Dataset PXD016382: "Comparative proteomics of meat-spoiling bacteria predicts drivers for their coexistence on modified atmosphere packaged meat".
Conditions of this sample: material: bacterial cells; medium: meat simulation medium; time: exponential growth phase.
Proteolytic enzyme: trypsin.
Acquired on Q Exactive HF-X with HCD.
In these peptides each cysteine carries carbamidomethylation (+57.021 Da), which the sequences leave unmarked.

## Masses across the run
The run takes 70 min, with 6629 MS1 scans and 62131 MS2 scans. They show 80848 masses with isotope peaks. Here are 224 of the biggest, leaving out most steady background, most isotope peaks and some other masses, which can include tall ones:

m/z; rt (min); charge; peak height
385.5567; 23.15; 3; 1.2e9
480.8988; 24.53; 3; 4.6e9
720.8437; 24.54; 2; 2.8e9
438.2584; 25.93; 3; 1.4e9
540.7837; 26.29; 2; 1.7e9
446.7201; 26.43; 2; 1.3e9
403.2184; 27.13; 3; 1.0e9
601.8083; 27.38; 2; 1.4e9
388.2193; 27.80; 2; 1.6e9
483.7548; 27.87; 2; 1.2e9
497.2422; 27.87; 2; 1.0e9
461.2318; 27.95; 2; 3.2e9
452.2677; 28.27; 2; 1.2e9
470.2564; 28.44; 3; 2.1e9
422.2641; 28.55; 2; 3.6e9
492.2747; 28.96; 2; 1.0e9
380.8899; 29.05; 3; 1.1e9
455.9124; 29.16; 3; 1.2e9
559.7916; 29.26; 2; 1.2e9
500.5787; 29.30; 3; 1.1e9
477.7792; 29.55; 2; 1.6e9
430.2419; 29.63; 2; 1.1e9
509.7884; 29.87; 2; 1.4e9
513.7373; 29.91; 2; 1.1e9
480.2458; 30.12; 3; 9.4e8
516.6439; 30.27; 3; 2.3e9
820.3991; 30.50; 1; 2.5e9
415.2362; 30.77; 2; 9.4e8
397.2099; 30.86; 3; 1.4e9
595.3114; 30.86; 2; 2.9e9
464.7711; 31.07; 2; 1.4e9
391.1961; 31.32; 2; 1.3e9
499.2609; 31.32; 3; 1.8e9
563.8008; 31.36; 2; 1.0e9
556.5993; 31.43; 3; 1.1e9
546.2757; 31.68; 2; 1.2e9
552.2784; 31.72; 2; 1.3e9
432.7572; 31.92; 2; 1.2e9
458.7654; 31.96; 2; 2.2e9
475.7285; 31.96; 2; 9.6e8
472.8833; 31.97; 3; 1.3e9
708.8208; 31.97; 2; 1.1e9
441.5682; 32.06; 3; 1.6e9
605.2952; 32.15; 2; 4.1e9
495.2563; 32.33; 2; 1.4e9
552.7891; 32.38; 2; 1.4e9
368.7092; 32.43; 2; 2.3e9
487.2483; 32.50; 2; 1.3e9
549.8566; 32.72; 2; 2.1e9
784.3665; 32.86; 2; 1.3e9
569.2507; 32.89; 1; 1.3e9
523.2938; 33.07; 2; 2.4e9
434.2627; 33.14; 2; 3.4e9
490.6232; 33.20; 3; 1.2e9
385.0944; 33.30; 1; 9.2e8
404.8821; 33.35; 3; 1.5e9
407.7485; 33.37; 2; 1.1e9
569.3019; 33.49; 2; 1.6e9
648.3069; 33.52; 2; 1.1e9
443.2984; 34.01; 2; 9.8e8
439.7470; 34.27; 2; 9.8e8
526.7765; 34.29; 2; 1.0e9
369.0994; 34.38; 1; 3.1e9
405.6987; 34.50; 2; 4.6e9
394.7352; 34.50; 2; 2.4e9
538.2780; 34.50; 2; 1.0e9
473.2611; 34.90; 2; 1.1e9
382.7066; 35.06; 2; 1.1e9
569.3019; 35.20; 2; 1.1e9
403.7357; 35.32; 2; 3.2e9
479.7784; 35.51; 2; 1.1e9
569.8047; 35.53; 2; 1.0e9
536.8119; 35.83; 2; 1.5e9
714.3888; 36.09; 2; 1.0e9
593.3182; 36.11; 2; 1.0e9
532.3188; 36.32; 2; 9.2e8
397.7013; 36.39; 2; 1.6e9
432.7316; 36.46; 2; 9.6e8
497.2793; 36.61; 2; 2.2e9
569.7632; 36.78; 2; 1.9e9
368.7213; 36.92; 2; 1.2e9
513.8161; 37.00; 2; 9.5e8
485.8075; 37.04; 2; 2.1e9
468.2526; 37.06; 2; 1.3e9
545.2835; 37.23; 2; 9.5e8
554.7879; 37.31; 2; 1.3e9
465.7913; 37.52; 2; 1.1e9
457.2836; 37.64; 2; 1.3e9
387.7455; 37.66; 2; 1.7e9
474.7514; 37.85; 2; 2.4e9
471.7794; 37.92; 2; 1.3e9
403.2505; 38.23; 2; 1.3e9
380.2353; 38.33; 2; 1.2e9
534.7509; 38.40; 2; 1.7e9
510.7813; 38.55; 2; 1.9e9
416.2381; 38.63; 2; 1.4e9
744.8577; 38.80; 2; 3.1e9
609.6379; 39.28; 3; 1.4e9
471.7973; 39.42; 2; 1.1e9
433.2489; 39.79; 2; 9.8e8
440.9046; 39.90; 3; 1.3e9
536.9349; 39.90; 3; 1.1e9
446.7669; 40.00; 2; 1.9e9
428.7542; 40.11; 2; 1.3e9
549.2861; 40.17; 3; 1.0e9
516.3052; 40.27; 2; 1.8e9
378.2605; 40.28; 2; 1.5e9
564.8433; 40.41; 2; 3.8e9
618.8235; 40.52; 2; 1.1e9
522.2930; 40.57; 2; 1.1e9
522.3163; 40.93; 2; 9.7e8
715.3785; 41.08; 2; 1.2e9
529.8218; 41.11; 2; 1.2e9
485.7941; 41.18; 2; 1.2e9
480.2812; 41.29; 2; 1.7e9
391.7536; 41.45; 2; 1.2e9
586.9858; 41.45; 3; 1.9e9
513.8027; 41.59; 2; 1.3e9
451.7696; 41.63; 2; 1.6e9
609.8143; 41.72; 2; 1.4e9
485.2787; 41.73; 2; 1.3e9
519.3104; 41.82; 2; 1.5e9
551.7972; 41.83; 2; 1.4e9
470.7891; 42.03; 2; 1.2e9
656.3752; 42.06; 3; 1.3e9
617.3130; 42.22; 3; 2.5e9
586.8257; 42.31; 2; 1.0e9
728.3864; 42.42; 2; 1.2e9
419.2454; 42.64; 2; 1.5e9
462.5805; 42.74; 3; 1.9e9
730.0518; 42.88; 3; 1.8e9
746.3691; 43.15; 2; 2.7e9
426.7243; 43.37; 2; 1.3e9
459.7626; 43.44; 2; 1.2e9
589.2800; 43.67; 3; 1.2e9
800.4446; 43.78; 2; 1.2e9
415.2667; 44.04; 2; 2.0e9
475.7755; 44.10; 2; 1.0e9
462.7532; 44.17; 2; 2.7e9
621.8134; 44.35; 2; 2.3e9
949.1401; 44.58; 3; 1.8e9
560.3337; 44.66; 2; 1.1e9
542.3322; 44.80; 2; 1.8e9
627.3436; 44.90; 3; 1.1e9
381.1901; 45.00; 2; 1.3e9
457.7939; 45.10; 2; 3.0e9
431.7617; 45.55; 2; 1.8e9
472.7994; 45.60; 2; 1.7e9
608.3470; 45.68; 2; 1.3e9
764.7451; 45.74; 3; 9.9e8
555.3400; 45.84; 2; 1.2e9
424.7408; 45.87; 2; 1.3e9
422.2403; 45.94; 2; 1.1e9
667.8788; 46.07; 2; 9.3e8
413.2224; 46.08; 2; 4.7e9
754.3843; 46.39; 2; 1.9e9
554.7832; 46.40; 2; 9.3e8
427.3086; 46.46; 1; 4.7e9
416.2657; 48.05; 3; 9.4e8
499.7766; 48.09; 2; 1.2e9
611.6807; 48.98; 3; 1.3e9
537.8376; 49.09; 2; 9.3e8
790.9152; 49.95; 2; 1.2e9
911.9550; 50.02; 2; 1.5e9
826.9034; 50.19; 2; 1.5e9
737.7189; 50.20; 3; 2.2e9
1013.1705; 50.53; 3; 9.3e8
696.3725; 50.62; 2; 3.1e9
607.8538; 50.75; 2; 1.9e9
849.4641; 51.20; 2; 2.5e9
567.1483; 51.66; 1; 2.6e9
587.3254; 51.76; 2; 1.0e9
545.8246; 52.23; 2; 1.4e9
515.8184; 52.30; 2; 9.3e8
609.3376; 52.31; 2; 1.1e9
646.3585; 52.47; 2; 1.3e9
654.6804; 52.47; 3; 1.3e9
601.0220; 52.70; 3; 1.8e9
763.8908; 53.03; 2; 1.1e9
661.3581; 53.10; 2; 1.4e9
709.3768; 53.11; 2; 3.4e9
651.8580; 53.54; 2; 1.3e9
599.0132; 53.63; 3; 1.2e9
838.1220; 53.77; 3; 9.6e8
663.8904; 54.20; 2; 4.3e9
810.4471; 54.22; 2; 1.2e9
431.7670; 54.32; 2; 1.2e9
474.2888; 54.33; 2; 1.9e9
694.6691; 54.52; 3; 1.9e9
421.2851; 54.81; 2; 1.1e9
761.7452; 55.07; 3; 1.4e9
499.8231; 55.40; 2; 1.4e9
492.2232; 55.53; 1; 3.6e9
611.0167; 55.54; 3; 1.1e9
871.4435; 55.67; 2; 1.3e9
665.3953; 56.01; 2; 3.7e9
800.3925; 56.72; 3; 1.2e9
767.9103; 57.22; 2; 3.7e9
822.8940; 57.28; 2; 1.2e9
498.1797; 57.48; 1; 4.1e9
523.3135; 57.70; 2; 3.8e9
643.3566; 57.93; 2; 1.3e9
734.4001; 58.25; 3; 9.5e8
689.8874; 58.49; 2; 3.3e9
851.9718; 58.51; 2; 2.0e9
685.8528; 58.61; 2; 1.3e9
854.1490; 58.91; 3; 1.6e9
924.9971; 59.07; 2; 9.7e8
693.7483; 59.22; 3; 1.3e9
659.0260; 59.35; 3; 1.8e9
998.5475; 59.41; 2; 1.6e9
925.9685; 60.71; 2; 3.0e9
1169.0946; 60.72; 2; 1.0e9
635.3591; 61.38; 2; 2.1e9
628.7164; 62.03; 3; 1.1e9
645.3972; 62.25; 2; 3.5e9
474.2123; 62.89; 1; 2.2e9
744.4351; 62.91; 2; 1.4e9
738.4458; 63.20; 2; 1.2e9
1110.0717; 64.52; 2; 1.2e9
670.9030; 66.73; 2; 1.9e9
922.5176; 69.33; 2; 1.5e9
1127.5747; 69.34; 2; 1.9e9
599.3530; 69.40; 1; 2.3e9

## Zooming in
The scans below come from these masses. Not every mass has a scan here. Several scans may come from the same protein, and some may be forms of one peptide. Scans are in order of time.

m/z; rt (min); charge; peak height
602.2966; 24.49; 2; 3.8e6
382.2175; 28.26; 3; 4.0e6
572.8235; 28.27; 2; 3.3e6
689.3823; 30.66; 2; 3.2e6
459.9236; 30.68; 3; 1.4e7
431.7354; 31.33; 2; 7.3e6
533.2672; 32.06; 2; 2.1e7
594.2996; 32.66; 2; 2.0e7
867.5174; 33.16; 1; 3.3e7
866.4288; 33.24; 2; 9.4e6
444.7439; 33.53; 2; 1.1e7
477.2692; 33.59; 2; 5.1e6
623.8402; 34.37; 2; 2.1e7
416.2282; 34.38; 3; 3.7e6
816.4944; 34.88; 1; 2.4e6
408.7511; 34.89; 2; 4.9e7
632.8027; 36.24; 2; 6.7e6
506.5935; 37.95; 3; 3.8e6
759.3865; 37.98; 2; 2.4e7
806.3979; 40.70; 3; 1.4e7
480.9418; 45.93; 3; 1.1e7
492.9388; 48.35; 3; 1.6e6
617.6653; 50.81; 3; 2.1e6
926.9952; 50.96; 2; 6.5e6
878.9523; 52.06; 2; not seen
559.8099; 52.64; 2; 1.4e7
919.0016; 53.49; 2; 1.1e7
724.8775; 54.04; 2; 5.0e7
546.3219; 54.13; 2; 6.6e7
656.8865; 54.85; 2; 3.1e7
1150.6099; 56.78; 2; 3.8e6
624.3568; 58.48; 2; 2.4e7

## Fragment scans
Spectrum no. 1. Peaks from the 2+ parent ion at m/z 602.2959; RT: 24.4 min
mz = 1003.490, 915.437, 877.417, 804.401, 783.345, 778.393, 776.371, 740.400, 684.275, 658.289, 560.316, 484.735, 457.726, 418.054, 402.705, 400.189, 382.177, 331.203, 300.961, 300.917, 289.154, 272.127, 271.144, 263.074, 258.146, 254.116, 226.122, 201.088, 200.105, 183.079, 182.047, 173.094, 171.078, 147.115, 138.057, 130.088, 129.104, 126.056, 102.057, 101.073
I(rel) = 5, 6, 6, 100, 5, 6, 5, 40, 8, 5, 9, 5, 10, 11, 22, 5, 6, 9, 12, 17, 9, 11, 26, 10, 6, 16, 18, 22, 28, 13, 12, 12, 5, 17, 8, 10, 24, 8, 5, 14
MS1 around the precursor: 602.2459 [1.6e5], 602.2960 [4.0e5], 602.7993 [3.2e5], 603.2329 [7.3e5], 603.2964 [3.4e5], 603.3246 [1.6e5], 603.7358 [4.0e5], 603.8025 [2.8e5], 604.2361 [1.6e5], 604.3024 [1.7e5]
Proposed sequence: EAAQPM(ox)GNIEK, strong, 90%
Peak identities: immonium Q at 101.073 | a1 at 102.057 | y1-H2O at 129.104 | y1-NH3 at 130.088 | y1 at 147.115 | a2 at 173.094 | b2-H2O at 183.079 | internal AQ at 200.105 | b2 at 201.088 | internal QP at 226.122 | b3-H2O at 254.116 | y2-H2O at 258.146 | internal AAQ at 271.144 | b3 at 272.127 | b4-H2O at 382.177 | b4 at 400.189 | y7²⁺ at 402.705 | y8-H2O²⁺ at 457.726 | y5 at 560.316 | b7-NH3 at 684.275 | y7-CH4SO at 740.400 | y7 at 804.401 | y8-NH3 at 915.437 | y9 at 1003.490

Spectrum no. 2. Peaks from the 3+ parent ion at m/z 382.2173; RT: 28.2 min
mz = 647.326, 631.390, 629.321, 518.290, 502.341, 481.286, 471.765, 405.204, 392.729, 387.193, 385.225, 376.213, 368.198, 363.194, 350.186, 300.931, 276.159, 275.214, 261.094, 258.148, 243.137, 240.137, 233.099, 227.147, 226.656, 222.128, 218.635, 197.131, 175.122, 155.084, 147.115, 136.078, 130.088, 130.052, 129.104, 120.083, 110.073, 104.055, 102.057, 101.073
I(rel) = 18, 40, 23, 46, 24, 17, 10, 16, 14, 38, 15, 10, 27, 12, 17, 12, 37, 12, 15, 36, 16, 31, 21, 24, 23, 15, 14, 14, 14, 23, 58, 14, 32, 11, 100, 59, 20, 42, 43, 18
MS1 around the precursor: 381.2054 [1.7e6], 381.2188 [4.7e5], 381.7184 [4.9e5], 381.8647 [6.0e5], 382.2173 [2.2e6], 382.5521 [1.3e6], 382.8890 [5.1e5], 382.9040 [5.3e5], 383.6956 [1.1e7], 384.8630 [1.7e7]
Proposed sequence: QKQIELEEK, very strong, 99%
Peak identities: a1 at 101.073 | immonium E at 102.057 | b2-H2O²⁺ at 120.083 | y1-H2O at 129.104 | y1-NH3 at 130.088 | y1 at 147.115 | b2-NH3 at 240.137 | internal IE at 243.137 | y2-H2O at 258.148 | y2 at 276.159 | b3-NH3 at 368.198 | parent-H2O³⁺ at 376.213 | b3 at 385.225 | y3-H2O at 387.193 | y3 at 405.204 | b4-NH3 at 481.286 | y4 at 518.290 | y5-H2O at 629.321

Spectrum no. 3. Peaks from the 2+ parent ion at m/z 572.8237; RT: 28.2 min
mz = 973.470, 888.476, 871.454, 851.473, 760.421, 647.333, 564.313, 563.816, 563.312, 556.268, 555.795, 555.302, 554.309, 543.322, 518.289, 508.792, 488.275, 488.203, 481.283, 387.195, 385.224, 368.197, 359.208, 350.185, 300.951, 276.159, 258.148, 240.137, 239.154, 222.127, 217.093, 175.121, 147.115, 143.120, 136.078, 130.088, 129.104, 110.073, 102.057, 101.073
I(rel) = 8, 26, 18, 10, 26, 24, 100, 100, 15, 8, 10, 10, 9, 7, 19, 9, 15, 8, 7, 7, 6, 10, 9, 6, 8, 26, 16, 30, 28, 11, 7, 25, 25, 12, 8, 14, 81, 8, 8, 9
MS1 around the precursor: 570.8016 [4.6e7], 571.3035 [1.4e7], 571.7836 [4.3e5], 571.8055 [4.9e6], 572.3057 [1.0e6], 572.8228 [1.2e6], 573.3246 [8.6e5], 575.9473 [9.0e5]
The same neutral mass as scan 2, in a different charge state and at about the same time. Shared peaks include scan 2's b3, y1, y2 and y4.
Proposed sequence: QKQIELEEK, very strong, 99%
Peak identities: a1 at 101.073 | immonium E at 102.057 | y1-H2O at 129.104 | y1-NH3 at 130.088 | y1 at 147.115 | b2-H2O at 239.154 | b2-NH3 at 240.137 | y2-H2O at 258.148 | y2 at 276.159 | b3-NH3 at 368.197 | b3 at 385.224 | y3-H2O at 387.195 | b4-NH3 at 481.283 | y8²⁺ at 508.792 | y4 at 518.289 | parent-H2O²⁺ at 563.816 | parent-NH3²⁺ at 564.313 | y5 at 647.333 | y6 at 760.421 | b7-H2O at 851.473 | y7-NH3 at 871.454 | y7 at 888.476

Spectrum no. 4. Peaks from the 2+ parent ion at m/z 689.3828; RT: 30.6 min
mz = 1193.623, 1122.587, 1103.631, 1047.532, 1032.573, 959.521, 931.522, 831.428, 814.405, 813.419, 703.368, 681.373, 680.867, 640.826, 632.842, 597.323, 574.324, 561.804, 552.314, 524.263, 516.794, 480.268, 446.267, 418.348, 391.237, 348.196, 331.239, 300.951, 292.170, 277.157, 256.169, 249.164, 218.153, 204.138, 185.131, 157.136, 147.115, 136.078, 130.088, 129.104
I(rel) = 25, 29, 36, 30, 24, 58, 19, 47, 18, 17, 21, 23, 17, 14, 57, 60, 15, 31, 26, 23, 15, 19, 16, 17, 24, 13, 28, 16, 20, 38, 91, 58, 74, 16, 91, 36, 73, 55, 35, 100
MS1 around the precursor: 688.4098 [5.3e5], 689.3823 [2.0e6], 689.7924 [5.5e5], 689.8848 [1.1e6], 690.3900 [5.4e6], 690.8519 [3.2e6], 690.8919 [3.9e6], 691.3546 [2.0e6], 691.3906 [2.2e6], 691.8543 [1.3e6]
Proposed sequence: LAAYKQEQDIAK, very strong, 99%
Peak identities: y1-H2O at 129.104 | y1-NH3 at 130.088 | immonium Y at 136.078 | y1 at 147.115 | a2 at 157.136 | b2 at 185.131 | y2 at 218.153 | b3 at 256.169 | internal YK at 292.170 | y3 at 331.239 | y4 at 446.267 | y8²⁺ at 480.268 | b9²⁺ at 524.263 | y9²⁺ at 561.804 | y5 at 574.324 | y10²⁺ at 597.323 | y11²⁺ at 632.842 | parent-NH3²⁺ at 680.867 | parent-NH3²⁺ isotope at 681.373 | y6 at 703.368 | y7-H2O at 813.419 | y7-NH3 at 814.405 | y7 at 831.428 | y8 at 959.521 | b9 at 1047.532 | y9 at 1122.587 | y10 at 1193.623

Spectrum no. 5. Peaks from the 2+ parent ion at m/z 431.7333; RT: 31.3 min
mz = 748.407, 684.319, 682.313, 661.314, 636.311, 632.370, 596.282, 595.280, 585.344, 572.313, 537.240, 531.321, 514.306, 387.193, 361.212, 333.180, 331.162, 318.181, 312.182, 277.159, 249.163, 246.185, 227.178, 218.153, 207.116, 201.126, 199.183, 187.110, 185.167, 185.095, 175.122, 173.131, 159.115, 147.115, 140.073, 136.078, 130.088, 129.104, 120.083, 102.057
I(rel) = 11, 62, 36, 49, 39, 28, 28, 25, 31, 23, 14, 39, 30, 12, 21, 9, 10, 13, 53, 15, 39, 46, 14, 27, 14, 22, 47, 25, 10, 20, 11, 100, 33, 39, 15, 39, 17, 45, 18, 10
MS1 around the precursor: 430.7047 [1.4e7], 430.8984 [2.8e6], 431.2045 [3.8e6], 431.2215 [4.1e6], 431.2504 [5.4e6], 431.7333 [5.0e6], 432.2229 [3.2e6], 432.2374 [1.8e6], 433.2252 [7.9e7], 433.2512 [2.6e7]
Proposed sequence: ETTGLDVK, strong, 90%
Peak identities: a1 at 102.057 | y1-H2O at 129.104 | y1-NH3 at 130.088 | y1 at 147.115 | y2 at 246.185 | y3 at 361.212 | y5 at 531.321 | y6 at 632.370
Probable second peptide in the scan: IYAPVNGK, 2+, precursor 431.25. Ions: b2 at 277.159 | y3 at 318.181 | y5 at 514.306 | y6 at 585.344 | y7 at 748.407

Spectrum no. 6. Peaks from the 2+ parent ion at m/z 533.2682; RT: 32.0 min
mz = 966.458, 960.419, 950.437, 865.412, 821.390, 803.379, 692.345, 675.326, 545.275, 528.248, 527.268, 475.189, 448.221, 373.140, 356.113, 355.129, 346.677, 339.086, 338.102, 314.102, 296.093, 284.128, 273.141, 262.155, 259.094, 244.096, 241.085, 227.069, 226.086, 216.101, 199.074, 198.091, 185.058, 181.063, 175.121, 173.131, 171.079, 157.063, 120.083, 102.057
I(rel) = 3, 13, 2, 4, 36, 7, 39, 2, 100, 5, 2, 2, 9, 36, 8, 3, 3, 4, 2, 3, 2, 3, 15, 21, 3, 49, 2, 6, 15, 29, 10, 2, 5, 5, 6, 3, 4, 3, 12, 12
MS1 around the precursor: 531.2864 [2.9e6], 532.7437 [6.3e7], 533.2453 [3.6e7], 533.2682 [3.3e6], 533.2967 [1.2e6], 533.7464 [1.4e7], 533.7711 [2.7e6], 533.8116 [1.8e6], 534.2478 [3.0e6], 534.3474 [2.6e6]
Proposed sequence: VTEEEMTVK, weak, 45%; alternatively VTYKDHM(ox)R, very weak, 5%; alternatively another sequence or form, weak, 50%
Peak identities (top candidate): a2 at 173.131 | y7 at 865.412 | y8 at 966.458

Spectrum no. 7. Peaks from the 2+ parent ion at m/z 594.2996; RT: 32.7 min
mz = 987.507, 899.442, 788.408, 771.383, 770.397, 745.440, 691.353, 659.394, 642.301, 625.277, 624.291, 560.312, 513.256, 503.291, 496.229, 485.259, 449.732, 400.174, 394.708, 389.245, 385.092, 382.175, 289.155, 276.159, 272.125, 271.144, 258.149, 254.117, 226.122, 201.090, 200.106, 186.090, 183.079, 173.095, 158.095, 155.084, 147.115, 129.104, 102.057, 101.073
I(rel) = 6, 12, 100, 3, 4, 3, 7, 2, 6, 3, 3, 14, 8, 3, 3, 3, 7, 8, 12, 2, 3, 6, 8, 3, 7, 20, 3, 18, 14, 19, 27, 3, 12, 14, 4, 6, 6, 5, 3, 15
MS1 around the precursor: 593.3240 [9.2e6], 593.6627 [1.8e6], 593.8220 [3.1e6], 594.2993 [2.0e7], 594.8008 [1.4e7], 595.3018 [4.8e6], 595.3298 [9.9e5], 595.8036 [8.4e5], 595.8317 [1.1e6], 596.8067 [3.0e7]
Against scan 1, the neutral mass is about 15.99 Da lighter. Recurring here: scan 1's b2, b3, y1 and y5. Moved by the same mass, divided by the ion's charge: scan 1's y7 to 788.408, y7²⁺ to 394.708, y9 to 987.507.
Proposed sequence: EAAQPMGNIEK, very strong, 99%
Peak identities: immonium Q at 101.073 | a1 at 102.057 | y1-H2O at 129.104 | y1 at 147.115 | a2 at 173.095 | b2-H2O at 183.079 | internal AQ at 200.106 | b2 at 201.090 | internal QP at 226.122 | b3-H2O at 254.117 | y2-H2O at 258.149 | internal AAQ at 271.144 | b3 at 272.125 | y2 at 276.159 | b4-H2O at 382.175 | y3 at 389.245 | y7²⁺ at 394.708 | y8-H2O²⁺ at 449.732 | y4 at 503.291 | internal PMGNI at 513.256 | y5 at 560.312 | internal PMGNIE at 642.301 | y6 at 691.353 | y7-H2O at 770.397 | y7-NH3 at 771.383 | y7 at 788.408 | y8-NH3 at 899.442 | y9 at 987.507

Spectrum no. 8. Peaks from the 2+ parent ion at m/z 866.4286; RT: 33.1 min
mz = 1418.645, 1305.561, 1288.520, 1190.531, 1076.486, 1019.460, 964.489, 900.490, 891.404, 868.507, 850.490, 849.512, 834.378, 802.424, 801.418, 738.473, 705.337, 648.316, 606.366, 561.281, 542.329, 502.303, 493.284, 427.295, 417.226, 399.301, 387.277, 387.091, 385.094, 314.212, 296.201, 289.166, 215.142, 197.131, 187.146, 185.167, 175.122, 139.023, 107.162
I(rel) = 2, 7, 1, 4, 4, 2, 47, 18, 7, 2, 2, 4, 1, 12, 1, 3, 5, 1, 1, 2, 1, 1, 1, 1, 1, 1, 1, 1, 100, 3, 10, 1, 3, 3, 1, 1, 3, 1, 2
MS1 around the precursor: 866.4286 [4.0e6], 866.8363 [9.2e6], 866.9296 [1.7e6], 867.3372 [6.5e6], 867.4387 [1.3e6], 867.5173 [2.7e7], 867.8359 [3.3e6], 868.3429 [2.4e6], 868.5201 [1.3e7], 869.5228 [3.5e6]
Proposed sequence: ITVIDNGQGEGSGSGANR, very strong, 99%
Peak identities: y1 at 175.122 | a2 at 187.146 | b2-H2O at 197.131 | b2 at 215.142 | y2 at 289.166 | b3-H2O at 296.201 | b3 at 314.212 | a4 at 399.301 | y4 at 417.226 | b4 at 427.295 | b5 at 542.329 | y6 at 561.281 | y7 at 648.316 | y8 at 705.337 | y9 at 834.378 | y10 at 891.404 | y11 at 1019.460 | y12 at 1076.486 | y13 at 1190.531 | y14 at 1305.561 | y15 at 1418.645

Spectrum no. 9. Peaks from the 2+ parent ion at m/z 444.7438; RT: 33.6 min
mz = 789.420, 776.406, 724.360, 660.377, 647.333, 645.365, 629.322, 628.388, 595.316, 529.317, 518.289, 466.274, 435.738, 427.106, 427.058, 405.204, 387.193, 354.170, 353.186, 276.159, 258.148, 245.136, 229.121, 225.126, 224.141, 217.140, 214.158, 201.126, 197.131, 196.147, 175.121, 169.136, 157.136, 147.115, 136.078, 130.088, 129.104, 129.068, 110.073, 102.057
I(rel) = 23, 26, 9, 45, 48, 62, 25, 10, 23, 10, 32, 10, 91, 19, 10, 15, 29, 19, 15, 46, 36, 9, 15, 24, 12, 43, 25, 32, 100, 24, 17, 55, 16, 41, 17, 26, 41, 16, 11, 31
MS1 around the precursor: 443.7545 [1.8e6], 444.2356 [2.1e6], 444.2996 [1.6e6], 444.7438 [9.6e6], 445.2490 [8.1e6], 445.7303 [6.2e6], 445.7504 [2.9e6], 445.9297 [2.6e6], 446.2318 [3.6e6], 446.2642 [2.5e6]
Proposed sequence: QIELEEK, weak, 50%; alternatively QLELEEK, weak, 50%
Peak identities (top candidate): immonium E at 102.057 | y1-H2O at 129.104 | y1-NH3 at 130.088 | y1 at 147.115 | a2 at 214.158 | b2-H2O at 224.141 | b2-NH3 at 225.126 | y2-H2O at 258.148 | y2 at 276.159 | b3-H2O at 353.186 | b3-NH3 at 354.170 | y3-H2O at 387.193 | y3 at 405.204 | parent-H2O²⁺ at 435.738 | b4-H2O at 466.274 | y4 at 518.289 | b5-H2O at 595.316 | y5-H2O at 629.322 | y5 at 647.333 | b6-H2O at 724.360

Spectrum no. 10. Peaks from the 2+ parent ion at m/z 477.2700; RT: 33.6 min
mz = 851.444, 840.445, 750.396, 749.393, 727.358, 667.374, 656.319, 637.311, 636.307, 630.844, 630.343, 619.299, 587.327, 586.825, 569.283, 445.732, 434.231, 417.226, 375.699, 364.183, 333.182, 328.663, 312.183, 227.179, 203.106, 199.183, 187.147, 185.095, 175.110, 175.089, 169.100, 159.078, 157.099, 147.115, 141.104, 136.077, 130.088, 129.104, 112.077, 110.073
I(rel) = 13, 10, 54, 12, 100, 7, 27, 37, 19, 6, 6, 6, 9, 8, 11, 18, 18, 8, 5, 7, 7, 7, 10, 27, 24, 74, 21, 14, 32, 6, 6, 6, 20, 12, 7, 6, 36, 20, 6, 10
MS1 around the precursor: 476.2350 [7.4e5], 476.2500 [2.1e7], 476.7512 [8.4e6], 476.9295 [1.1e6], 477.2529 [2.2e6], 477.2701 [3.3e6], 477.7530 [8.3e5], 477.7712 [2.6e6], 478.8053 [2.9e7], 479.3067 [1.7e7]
Proposed sequence: unidentified

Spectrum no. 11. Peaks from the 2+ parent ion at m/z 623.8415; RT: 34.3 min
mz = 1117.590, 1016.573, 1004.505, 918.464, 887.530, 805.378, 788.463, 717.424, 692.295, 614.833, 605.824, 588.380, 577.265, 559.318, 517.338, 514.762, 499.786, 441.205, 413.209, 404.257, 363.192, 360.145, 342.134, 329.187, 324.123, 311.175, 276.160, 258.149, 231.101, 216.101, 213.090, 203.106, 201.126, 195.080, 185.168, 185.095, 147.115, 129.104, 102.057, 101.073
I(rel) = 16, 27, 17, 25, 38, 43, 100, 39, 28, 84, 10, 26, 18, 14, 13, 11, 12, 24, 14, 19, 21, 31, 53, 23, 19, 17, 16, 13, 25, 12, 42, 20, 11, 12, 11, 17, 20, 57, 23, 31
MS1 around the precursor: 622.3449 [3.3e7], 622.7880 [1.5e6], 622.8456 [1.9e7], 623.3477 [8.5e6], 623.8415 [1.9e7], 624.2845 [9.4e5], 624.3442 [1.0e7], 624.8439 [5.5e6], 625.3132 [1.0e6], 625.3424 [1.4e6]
Proposed sequence: ETEVAEALKEK, very strong, 99%
Peak identities: a1 at 102.057 | y1-H2O at 129.104 | y1 at 147.115 | a2 at 203.106 | b2-H2O at 213.090 | b2 at 231.101 | y2-H2O at 258.149 | y2 at 276.160 | b3-H2O at 342.134 | b3 at 360.145 | y3 at 404.257 | b4-H2O at 441.205 | y9-H2O²⁺ at 499.786 | y4 at 517.338 | y10²⁺ at 559.318 | y5 at 588.380 | parent-H2O²⁺ at 614.833 | y6 at 717.424 | y7 at 788.463 | y8 at 887.530 | y9 at 1016.573
Probable second peptide in the scan: LSQIIDSNNDK, 2+, precursor 623.82. Ions: b2 at 201.126 | b3 at 329.187 | y5 at 577.265 | y6 at 692.295 | y7 at 805.378 | y8 at 918.464

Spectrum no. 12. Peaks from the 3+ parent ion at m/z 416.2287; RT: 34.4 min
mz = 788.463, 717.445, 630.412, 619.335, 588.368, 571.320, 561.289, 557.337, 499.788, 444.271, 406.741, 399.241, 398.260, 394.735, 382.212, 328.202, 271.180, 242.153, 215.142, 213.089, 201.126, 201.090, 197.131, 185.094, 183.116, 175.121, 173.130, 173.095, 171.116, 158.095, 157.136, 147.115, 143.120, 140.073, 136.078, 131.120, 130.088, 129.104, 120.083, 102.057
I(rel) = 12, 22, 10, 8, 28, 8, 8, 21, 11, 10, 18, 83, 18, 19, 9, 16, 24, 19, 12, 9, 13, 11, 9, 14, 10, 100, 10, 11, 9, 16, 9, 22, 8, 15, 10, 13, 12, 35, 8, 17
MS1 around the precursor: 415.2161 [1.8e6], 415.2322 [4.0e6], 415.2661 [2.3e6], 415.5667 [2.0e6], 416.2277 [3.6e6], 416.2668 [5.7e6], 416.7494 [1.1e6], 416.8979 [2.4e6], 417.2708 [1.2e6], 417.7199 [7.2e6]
Proposed sequence: ETEVAEALKEK, strong, 90%
Peak identities: a1 at 102.057 | y1-H2O at 129.104 | y1-NH3 at 130.088 | y1 at 147.115 | b2-H2O at 213.089 | y7²⁺ at 394.735 | y8²⁺ at 444.271 | y9-H2O²⁺ at 499.788 | y7 at 788.463

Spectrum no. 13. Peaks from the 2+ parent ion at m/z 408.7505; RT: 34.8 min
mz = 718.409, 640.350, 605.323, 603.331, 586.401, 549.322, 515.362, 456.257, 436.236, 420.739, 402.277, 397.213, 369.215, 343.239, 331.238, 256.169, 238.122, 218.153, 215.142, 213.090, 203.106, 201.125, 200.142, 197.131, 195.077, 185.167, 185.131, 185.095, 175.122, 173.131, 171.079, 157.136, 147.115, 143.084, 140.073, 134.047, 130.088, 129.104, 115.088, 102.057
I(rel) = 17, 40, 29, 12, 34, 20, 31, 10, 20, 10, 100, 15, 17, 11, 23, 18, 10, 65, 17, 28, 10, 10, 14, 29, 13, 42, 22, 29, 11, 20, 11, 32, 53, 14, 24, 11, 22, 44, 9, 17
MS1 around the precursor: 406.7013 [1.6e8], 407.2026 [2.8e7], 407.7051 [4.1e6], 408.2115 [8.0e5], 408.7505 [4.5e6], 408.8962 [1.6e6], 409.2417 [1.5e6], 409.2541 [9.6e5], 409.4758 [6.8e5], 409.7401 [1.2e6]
Proposed sequence: ETAIAIAK, very strong, 99%
Peak identities: a1 at 102.057 | y1-H2O at 129.104 | y1-NH3 at 130.088 | y1 at 147.115 | internal AI-CO at 157.136 | internal AI at 185.131 | y2-H2O at 200.142 | y2-NH3 at 201.125 | a2 at 203.106 | b2-H2O at 213.090 | y2 at 218.153 | internal AIA at 256.169 | y3 at 331.238 | b4-H2O at 397.213 | y4 at 402.277 | y5 at 515.362 | y6 at 586.401

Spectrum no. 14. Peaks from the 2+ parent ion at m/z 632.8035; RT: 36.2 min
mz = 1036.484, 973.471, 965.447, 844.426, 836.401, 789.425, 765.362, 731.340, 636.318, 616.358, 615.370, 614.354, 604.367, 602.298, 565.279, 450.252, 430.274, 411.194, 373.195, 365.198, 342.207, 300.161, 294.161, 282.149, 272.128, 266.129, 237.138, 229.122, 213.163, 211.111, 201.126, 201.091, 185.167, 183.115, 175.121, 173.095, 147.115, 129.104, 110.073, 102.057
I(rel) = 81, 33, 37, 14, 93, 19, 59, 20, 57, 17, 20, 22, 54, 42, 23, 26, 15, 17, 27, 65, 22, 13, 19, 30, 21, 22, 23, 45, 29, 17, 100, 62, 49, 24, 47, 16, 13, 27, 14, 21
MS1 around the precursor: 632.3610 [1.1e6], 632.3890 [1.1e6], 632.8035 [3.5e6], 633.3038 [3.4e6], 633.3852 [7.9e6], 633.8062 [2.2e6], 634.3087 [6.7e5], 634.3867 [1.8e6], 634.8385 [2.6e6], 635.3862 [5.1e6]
Proposed sequence: EVAEAEADQFR, very strong, 99%
Peak identities: a1 at 102.057 | internal AE-CO at 173.095 | y1 at 175.121 | internal AE at 201.091 | a2 at 201.126 | b2-H2O at 211.111 | b2 at 229.122 | internal AEA at 272.128 | b3-H2O at 282.149 | b3 at 300.161 | b4-H2O at 411.194 | y3 at 450.252 | y4 at 565.279 | y5 at 636.318 | y6 at 765.362 | y7 at 836.401 | y8 at 965.447 | y9 at 1036.484

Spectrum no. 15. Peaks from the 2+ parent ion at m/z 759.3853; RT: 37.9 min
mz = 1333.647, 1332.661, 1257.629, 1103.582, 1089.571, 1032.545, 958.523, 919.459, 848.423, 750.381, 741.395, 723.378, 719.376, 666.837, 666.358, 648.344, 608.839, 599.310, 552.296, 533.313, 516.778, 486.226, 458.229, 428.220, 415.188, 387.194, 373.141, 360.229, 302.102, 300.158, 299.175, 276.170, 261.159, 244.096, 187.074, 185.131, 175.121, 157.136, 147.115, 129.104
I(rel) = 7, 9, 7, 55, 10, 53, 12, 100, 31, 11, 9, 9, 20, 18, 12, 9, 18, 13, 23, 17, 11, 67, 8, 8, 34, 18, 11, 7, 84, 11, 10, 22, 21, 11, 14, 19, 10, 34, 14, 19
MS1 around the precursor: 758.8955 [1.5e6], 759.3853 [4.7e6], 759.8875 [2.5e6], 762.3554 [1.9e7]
Proposed sequence: DADIAIAEADKETR, very strong, 99%
Peak identities: y1 at 175.121 | b2 at 187.074 | y2 at 276.170 | internal ADI at 300.158 | b3 at 302.102 | a4 at 387.194 | b4 at 415.188 | a5 at 458.229 | b5 at 486.226 | y9²⁺ at 516.778 | y4 at 533.313 | y10²⁺ at 552.296 | b6 at 599.310 | y11²⁺ at 608.839 | y5 at 648.344 | y12²⁺ at 666.358 | y6 at 719.376 | parent-H2O²⁺ at 750.381 | y7 at 848.423 | y8 at 919.459 | y9 at 1032.545 | y10 at 1103.582
Probable second peptide in the scan: AINEMMDRPVVNK, 2+, precursor 758.90. Ions: y1 at 147.115 | b2 at 185.131 | y2 at 261.159 | b3 at 299.175 | y3 at 360.229 | b4 at 428.220 | y8 at 958.523 | y9 at 1089.571 | y11 at 1332.661

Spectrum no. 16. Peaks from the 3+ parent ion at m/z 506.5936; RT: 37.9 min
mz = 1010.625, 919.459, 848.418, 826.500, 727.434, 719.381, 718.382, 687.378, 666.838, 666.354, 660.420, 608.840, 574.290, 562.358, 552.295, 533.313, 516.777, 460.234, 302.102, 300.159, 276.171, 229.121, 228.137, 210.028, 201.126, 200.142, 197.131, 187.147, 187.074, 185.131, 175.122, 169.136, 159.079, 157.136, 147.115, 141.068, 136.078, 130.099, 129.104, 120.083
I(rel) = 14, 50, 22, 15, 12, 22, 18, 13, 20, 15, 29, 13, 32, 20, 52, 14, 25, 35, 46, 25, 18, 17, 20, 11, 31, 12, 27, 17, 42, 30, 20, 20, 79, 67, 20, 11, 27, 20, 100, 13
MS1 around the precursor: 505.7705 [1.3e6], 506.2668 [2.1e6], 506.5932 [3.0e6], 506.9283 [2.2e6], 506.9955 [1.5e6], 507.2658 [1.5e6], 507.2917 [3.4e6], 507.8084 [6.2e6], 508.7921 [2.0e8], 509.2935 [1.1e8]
Same neutral mass as scan 15, in a different charge state and at about the same time. Shared peaks include that scan's y4, y6, y7, y8, y9²⁺, y10²⁺, y11²⁺ and y12²⁺.
Proposed sequence: DADIAIAEADKETR, very strong, 99%
Peak identities: internal IA-CO at 157.136 | a2 at 159.079 | y1 at 175.122 | internal IA at 185.131 | b2 at 187.074 | internal DI-CO at 201.126 | internal DI at 229.121 | y2 at 276.171 | internal ADI at 300.159 | b3 at 302.102 | y8²⁺ at 460.234 | y9²⁺ at 516.777 | y4 at 533.313 | y10²⁺ at 552.295 | y11²⁺ at 608.840 | y12²⁺ at 666.354 | y6 at 719.381 | y7 at 848.418 | y8 at 919.459

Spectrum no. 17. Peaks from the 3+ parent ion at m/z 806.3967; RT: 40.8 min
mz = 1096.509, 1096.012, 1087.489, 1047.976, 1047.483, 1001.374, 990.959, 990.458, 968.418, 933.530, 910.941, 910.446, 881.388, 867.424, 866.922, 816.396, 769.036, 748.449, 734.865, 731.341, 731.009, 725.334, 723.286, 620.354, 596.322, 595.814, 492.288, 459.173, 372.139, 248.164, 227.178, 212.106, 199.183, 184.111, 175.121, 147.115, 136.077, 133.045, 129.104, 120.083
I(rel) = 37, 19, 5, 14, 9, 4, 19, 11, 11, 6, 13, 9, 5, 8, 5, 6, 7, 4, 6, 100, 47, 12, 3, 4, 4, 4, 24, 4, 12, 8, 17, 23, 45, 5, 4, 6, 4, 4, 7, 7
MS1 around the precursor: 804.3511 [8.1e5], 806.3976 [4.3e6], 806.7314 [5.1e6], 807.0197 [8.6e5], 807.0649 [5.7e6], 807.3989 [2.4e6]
Proposed sequence: ILPNCSTYYDEQGQKQPFTK, very strong, 99%
Peak identities: immonium F at 120.083 | y1-H2O at 129.104 | immonium C(cam) at 133.045 | immonium Y at 136.077 | y1 at 147.115 | a2 at 199.183 | b2 at 227.178 | y2 at 248.164 | internal PNC at 372.139 | internal PNCS at 459.173 | y4 at 492.288 | y10²⁺ at 595.814 | y10²⁺ isotope at 596.322 | y5 at 620.354 | internal PNCSTY at 723.286 | y18³⁺ at 731.009 | y18³⁺ isotope at 731.341 | y12²⁺ at 734.865 | y6 at 748.449 | y13²⁺ at 816.396 | y14²⁺ at 866.922 | y14²⁺ isotope at 867.424 | y15²⁺ at 910.446 | y15²⁺ isotope at 910.941 | y8 at 933.530 | y16²⁺ at 990.458 | y16²⁺ isotope at 990.959 | y17²⁺ at 1047.483 | y17²⁺ isotope at 1047.976 | y18-NH3²⁺ at 1087.489 | y18²⁺ at 1096.012 | y18²⁺ isotope at 1096.509

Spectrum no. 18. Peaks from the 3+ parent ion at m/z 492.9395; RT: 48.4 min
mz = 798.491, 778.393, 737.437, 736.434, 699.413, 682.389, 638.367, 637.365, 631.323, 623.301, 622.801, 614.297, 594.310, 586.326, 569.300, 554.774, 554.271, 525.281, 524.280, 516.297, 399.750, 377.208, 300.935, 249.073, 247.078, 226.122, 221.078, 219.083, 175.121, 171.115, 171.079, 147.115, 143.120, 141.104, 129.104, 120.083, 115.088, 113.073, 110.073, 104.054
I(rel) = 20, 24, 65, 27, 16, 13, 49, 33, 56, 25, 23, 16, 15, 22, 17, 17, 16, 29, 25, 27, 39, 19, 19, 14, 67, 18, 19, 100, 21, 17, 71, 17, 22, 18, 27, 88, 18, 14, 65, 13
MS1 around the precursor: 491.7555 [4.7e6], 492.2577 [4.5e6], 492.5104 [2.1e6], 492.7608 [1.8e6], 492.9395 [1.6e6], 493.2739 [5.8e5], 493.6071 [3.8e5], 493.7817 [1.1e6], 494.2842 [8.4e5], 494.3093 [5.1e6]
Proposed sequence: TEKLNIFDNLNR, strong, 90%
Peak identities: immonium F at 120.083 | y1 at 175.121 | y4 at 516.297 | b5-NH3 at 569.300 | b5 at 586.326 | y5-NH3 at 614.297 | y5 at 631.323 | b6-NH3 at 682.389 | b6 at 699.413 | y6 at 778.393

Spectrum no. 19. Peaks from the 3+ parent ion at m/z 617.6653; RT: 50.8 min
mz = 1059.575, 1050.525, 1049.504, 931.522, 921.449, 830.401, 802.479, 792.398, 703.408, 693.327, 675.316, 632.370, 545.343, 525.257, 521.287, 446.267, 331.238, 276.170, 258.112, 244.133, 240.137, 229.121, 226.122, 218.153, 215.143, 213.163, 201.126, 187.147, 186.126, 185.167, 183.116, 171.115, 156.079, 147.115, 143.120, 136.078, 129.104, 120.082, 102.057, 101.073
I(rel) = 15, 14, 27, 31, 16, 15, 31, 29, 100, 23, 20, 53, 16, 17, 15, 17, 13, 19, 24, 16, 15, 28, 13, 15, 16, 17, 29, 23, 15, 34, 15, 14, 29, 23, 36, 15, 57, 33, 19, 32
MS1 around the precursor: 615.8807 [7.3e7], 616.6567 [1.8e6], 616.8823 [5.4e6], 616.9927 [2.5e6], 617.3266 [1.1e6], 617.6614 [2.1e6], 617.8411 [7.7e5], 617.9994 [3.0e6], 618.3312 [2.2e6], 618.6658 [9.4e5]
Proposed sequence: DKFSQSVQEVASVDLAK, very strong, 99%
Peak identities: immonium Q at 101.073 | immonium E at 102.057 | immonium F at 120.082 | y1-H2O at 129.104 | internal VA-CO at 143.120 | y1 at 147.115 | internal VA at 171.115 | y2-NH3 at 201.126 | y2 at 218.153 | b2-H2O at 226.122 | internal EV at 229.121 | b2 at 244.133 | internal QE at 258.112 | y3 at 331.238 | y4 at 446.267 | y10-H2O²⁺ at 521.287 | b9²⁺ at 525.257 | y6 at 632.370 | b6-H2O at 675.316 | b6 at 693.327 | y7 at 703.408 | b7 at 792.398 | y8 at 802.479 | y9 at 931.522 | b9 at 1049.504 | y10 at 1059.575

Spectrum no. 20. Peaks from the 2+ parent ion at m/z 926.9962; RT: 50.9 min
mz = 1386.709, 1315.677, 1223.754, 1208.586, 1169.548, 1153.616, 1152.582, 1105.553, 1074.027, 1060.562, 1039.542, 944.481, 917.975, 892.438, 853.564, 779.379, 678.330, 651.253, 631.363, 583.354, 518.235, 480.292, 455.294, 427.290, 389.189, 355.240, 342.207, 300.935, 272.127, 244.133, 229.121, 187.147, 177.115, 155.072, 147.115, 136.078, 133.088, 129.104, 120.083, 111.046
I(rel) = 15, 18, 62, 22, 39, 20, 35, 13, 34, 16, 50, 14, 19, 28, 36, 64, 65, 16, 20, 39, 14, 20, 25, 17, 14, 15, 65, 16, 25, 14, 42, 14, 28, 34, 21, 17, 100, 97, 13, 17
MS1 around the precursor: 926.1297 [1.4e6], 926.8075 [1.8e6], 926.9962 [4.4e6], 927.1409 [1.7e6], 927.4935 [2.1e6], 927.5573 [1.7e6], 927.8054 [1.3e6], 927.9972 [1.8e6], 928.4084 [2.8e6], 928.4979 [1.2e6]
Proposed sequence: no confident match

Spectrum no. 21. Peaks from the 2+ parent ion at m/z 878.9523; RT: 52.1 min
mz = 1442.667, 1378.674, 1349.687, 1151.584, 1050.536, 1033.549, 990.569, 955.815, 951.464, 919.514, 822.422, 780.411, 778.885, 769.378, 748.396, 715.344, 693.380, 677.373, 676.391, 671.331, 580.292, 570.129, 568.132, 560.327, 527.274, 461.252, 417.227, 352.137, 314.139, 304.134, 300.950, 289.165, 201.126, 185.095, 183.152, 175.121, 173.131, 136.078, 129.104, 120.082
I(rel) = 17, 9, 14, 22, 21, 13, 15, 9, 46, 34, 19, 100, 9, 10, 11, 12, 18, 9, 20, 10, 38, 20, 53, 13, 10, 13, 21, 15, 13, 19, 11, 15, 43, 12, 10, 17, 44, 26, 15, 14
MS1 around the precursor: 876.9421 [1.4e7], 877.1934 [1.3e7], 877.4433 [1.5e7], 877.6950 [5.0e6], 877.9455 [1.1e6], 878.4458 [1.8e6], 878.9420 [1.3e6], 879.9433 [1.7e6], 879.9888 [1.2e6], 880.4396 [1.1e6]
Proposed sequence: SILGSM(ox)TVEEIYQNR isolated at M+1, very strong, 99%
Peak identities: immonium Y at 136.078 | a2 at 173.131 | y1 at 175.121 | b2 at 201.126 | y2 at 289.165 | y3 at 417.227 | y4 at 580.292 | y5 at 693.380 | y13-H2O²⁺ at 769.378 | y6 at 822.422 | y7 at 951.464 | y8 at 1050.536 | y9 at 1151.584 | y12-CH4SO at 1378.674 | y12 at 1442.667

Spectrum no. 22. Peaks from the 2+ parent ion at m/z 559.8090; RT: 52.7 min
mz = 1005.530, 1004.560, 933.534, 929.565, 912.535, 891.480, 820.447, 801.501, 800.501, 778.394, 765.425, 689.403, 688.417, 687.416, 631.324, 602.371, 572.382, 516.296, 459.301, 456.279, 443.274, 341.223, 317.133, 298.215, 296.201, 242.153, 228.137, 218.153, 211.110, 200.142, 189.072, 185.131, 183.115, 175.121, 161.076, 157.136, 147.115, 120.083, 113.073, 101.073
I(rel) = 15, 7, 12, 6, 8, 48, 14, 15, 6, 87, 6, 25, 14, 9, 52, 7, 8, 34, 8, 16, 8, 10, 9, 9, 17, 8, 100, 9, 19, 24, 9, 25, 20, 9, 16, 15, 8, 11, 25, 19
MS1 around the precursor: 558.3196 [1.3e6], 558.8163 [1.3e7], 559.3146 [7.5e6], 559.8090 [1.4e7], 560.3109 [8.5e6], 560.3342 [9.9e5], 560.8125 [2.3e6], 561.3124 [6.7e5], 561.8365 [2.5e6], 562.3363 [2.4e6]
Relative to scan 18, the neutral mass is about 358.19 Da lighter. The peaks in common include that scan's y1, y4, y5 and y6. Shifted by that mass: scan 18's b5 to 228.137 (b2 here), b6 to 341.223 (b3 here).
Proposed sequence: LNIFDNLNR, very strong, 99%
Peak identities: immonium F at 120.083 | y1 at 175.121 | a2 at 200.142 | b2-NH3 at 211.110 | b2 at 228.137 | b3 at 341.223 | y4 at 516.296 | y5 at 631.324 | y6 at 778.394 | y7 at 891.480 | y8 at 1005.530
Probable second peptide in the scan: GMQLDLGAIAK, 2+, precursor 558.82. Ions: y1 at 147.115 | b2 at 189.072 | y2 at 218.153 | b3 at 317.133 | y5 at 459.301 | y6 at 572.382 | y7 at 687.416 | y8 at 800.501

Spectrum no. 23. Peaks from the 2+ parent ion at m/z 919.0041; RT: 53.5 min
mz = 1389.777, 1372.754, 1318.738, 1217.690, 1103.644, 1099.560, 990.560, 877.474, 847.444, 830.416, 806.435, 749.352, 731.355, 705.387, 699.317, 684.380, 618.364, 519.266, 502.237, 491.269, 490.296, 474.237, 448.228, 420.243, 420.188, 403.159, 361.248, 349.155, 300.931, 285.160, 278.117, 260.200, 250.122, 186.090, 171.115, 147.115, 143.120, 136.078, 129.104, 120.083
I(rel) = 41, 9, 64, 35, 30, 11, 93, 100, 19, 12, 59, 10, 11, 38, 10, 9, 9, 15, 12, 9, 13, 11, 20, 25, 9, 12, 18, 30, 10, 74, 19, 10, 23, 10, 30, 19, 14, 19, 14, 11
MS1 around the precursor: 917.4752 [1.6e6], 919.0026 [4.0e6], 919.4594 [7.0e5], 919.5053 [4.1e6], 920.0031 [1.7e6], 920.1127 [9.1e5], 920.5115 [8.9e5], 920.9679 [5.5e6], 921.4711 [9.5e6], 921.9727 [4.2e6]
Proposed sequence: VANYATNLLATSQETLK, very strong, 99%
Peak identities: y1-H2O at 129.104 | immonium Y at 136.078 | a2 at 143.120 | y1 at 147.115 | b2 at 171.115 | internal AN at 186.090 | internal NY-CO at 250.122 | y2 at 260.200 | internal NY at 278.117 | b3 at 285.160 | internal ANY at 349.155 | y3 at 361.248 | b4 at 448.228 | y4 at 490.296 | a5 at 491.269 | b5-NH3 at 502.237 | b5 at 519.266 | y6 at 705.387 | y7 at 806.435 | b8-NH3 at 830.416 | b8 at 847.444 | y8 at 877.474 | y9 at 990.560 | y10 at 1103.644 | y11 at 1217.690 | y12 at 1318.738 | y13-NH3 at 1372.754 | y13 at 1389.777

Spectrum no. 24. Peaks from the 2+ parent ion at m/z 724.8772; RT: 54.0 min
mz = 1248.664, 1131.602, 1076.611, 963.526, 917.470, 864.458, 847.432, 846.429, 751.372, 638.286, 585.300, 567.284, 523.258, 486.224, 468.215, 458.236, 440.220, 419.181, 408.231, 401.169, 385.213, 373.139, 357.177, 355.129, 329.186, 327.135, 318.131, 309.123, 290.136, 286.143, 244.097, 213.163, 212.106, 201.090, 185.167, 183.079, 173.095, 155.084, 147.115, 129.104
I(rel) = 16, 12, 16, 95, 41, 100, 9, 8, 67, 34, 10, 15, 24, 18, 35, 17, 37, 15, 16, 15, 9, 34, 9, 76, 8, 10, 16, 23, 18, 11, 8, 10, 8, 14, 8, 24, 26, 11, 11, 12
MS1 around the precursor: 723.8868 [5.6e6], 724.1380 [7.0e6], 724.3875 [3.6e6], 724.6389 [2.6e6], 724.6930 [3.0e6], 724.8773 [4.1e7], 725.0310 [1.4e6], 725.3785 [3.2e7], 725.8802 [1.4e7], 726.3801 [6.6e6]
Proposed sequence: EAGDIVILDDNFK, very strong, 99%
Peak identities: y1-H2O at 129.104 | y1 at 147.115 | a2 at 173.095 | b2-H2O at 183.079 | internal IV-CO at 185.167 | b2 at 201.090 | internal IV at 213.163 | internal AGD at 244.097 | internal GDI at 286.143 | b4-H2O at 355.129 | b4 at 373.139 | internal GDIV at 385.213 | y3 at 408.231 | b5-H2O at 468.215 | b5 at 486.224 | y4 at 523.258 | b6-H2O at 567.284 | b6 at 585.300 | y5 at 638.286 | y6 at 751.372 | y7-NH3 at 847.432 | y7 at 864.458 | y8 at 963.526 | y9 at 1076.611 | y11 at 1248.664

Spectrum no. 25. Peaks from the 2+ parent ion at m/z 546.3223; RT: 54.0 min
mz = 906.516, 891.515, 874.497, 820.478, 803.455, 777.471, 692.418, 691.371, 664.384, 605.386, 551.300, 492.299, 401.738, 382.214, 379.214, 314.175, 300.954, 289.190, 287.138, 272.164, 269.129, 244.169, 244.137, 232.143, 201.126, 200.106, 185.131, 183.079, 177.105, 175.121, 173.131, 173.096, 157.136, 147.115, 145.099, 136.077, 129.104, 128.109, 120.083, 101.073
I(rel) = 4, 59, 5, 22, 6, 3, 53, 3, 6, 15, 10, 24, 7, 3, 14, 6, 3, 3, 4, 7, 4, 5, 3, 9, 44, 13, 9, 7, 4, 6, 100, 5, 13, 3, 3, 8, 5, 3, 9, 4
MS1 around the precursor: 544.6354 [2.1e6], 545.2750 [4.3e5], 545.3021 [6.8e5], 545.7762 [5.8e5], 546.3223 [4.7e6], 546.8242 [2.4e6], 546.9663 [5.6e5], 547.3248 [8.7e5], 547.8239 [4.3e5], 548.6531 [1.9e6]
Proposed sequence: SIAQSILFGR, very strong, 99%
Peak identities: immonium Q at 101.073 | immonium F at 120.083 | internal IA-CO at 157.136 | a2 at 173.131 | y1 at 175.121 | internal IA at 185.131 | internal AQ at 200.106 | b2 at 201.126 | y2 at 232.143 | a3 at 244.169 | internal AQS-H2O at 269.129 | b3 at 272.164 | internal AQS at 287.138 | y3 at 379.214 | b4-H2O at 382.214 | y7-H2O²⁺ at 401.738 | y4 at 492.299 | y5 at 605.386 | y6 at 692.418 | y7-NH3 at 803.455 | y7 at 820.478 | y8-NH3 at 874.497 | y8 at 891.515

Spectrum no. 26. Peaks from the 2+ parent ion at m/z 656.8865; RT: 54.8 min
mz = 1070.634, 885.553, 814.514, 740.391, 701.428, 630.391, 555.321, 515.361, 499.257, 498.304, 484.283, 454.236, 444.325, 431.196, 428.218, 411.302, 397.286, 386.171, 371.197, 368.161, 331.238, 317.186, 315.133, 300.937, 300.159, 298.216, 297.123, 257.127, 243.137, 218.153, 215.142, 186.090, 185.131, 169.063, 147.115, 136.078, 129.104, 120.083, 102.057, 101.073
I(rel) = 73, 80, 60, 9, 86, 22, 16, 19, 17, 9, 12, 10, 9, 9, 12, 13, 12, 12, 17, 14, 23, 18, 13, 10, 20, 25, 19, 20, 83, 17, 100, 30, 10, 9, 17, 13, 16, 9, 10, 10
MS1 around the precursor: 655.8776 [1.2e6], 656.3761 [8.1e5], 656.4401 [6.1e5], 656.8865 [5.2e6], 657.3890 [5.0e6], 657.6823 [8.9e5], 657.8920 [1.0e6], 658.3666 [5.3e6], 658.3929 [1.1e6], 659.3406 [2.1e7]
Proposed sequence: LEGQAIADAILAK, very strong, 99%
Peak identities: immonium Q at 101.073 | immonium E at 102.057 | y1-H2O at 129.104 | y1 at 147.115 | internal AI at 185.131 | internal GQ at 186.090 | a2 at 215.142 | y2 at 218.153 | b2 at 243.137 | internal GQA at 257.127 | internal EGQ-H2O at 297.123 | internal AIL at 298.216 | b3 at 300.159 | internal EGQ at 315.133 | y3 at 331.238 | internal AIAD at 371.197 | internal EGQA at 386.171 | b4 at 428.218 | y4 at 444.325 | y10-H2O²⁺ at 498.304 | b5 at 499.257 | y5 at 515.361 | y6 at 630.391 | y7 at 701.428 | y8 at 814.514 | y9 at 885.553 | y11 at 1070.634

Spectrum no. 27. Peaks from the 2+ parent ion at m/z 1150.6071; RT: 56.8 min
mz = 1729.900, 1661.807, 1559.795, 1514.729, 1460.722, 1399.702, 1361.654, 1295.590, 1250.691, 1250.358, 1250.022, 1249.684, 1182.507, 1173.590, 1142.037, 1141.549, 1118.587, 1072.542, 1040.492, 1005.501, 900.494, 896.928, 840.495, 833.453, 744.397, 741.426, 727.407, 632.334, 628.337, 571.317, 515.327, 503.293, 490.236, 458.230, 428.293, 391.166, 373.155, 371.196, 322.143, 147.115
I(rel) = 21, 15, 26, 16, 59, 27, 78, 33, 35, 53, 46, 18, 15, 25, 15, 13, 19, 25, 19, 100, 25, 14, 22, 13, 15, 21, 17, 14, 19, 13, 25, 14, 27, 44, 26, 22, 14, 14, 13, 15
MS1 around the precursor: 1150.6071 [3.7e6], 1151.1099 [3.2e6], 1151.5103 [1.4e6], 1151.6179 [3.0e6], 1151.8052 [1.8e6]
Proposed sequence: LSQEIGLVVGMTGDGVNDSPALK, very strong, 99%
Peak identities: y1 at 147.115 | internal QEI at 371.196 | y4 at 428.293 | b4 at 458.230 | y5 at 515.327 | b5 at 571.317 | b6 at 628.337 | b7 at 741.426 | y7 at 744.397 | b8 at 840.495 | y9 at 900.494 | y11 at 1072.542 | y12 at 1173.590 | y14 at 1361.654 | y15 at 1460.722 | y16 at 1559.795 | y18 at 1729.900

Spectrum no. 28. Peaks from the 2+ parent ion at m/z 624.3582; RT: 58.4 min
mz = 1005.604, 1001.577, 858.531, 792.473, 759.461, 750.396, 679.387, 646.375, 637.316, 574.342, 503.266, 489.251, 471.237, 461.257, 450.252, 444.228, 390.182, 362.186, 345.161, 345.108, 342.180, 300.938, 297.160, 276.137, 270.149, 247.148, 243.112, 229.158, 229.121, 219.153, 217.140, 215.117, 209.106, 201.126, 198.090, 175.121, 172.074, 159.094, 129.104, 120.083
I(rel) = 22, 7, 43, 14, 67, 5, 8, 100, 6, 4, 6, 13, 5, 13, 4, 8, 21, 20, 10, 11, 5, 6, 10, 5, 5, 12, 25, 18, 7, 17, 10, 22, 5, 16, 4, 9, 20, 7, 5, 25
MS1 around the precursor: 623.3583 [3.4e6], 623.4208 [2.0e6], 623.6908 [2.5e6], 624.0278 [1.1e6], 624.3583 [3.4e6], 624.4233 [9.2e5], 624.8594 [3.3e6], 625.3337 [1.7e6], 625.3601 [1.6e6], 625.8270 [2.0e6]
Proposed sequence: GGGAFVLPVFQR, very strong, 99%
Peak identities: immonium F at 120.083 | b3 at 172.074 | y1 at 175.121 | a4 at 215.117 | internal FV-CO at 219.153 | b4 at 243.112 | internal FV at 247.148 | internal FQ at 276.137 | a5 at 362.186 | b5 at 390.182 | y3 at 450.252 | a6 at 461.257 | b6-H2O at 471.237 | b6 at 489.251 | y5 at 646.375 | y6 at 759.461 | y7 at 858.531 | y8 at 1005.604

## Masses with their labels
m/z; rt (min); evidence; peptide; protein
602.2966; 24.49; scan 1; EAAQPM(ox)GNIEK; Flotillin family protein (A0AAW9JY12)
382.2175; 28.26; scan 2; QKQIELEEK; Flotillin family protein (A0AAW9JY12)
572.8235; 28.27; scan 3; QKQIELEEK; Flotillin family protein (A0AAW9JY12)
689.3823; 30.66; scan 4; LAAYKQEQDIAK; Flotillin family protein (A0AAW9JY12)
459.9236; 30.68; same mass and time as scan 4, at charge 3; LAAYKQEQDIAK; Flotillin family protein (A0AAW9JY12)
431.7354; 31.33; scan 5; ETTGLDVK; Flotillin family protein (A0AAW9JY12)
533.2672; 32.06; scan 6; VTEEEMTVK (only a guess); Flotillin family protein (A0AAW9JY12), if the peptide is right
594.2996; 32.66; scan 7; EAAQPMGNIEK; Flotillin family protein (A0AAW9JY12)
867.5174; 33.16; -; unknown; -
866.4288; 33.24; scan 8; ITVIDNGQGEGSGSGANR; Flotillin family protein (A0AAW9JY12)
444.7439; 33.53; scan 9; QIELEEK (I or L uncertain); Flotillin family protein (A0AAW9JY12)
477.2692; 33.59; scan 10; unknown; -
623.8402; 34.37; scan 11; ETEVAEALKEK; Flotillin family protein (A0AAW9JY12)
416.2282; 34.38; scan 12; ETEVAEALKEK; Flotillin family protein (A0AAW9JY12)
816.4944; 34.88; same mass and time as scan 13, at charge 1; ETAIAIAK; P-type Ca(2+) transporter (A0AAW9K151)
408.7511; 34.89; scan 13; ETAIAIAK; P-type Ca(2+) transporter (A0AAW9K151)
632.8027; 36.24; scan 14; EVAEAEADQFR; Flotillin family protein (A0AAW9JY12)
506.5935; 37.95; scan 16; DADIAIAEADKETR; Flotillin family protein (A0AAW9JY12)
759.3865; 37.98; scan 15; DADIAIAEADKETR; Flotillin family protein (A0AAW9JY12)
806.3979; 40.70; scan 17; ILPNCSTYYDEQGQKQPFTK; P-type Ca(2+) transporter (A0AAW9K151)
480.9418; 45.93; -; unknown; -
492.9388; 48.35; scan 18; TEKLNIFDNLNR; P-type Ca(2+) transporter (A0AAW9K151)
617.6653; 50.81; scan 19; DKFSQSVQEVASVDLAK; Flotillin family protein (A0AAW9JY12)
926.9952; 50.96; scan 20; unknown; -
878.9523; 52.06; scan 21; SILGSM(ox)TVEEIYQNR isolated at M+1; Flotillin family protein (A0AAW9JY12)
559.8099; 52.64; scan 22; LNIFDNLNR; P-type Ca(2+) transporter (A0AAW9K151)
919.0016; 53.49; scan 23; VANYATNLLATSQETLK; Flotillin family protein (A0AAW9JY12)
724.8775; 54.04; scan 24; EAGDIVILDDNFK; P-type Ca(2+) transporter (A0AAW9K151)
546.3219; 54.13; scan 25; SIAQSILFGR; P-type Ca(2+) transporter (A0AAW9K151)
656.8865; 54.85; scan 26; LEGQAIADAILAK; Flotillin family protein (A0AAW9JY12)
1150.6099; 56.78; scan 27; LSQEIGLVVGMTGDGVNDSPALK; P-type Ca(2+) transporter (A0AAW9K151)
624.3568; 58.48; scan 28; GGGAFVLPVFQR; Flotillin family protein (A0AAW9JY12)

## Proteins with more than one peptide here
- Scans 1, 2, 3, 4, 5, 7, 8, 9, 11, 12, 14, 15, 16, 19, 21, 23, 26 and 28: 14 peptides of Flotillin family protein (RAK27_01055, A0AAW9JY12). These scans cover residues 59-70, 142-173, 207-220, 238-248, 252-263, 294-302, 337-347, 361-373 and 410-463 of its 485 residues. Scan 6 may belong here too.
- Scans 13, 17, 18, 22, 24, 25 and 27: 7 peptides of P-type Ca(2+) transporter (RAK27_13130, A0AAW9K151). These scans cover residues 457-476, 552-559, 609-631, 648-670 and 807-818 of its 880 residues.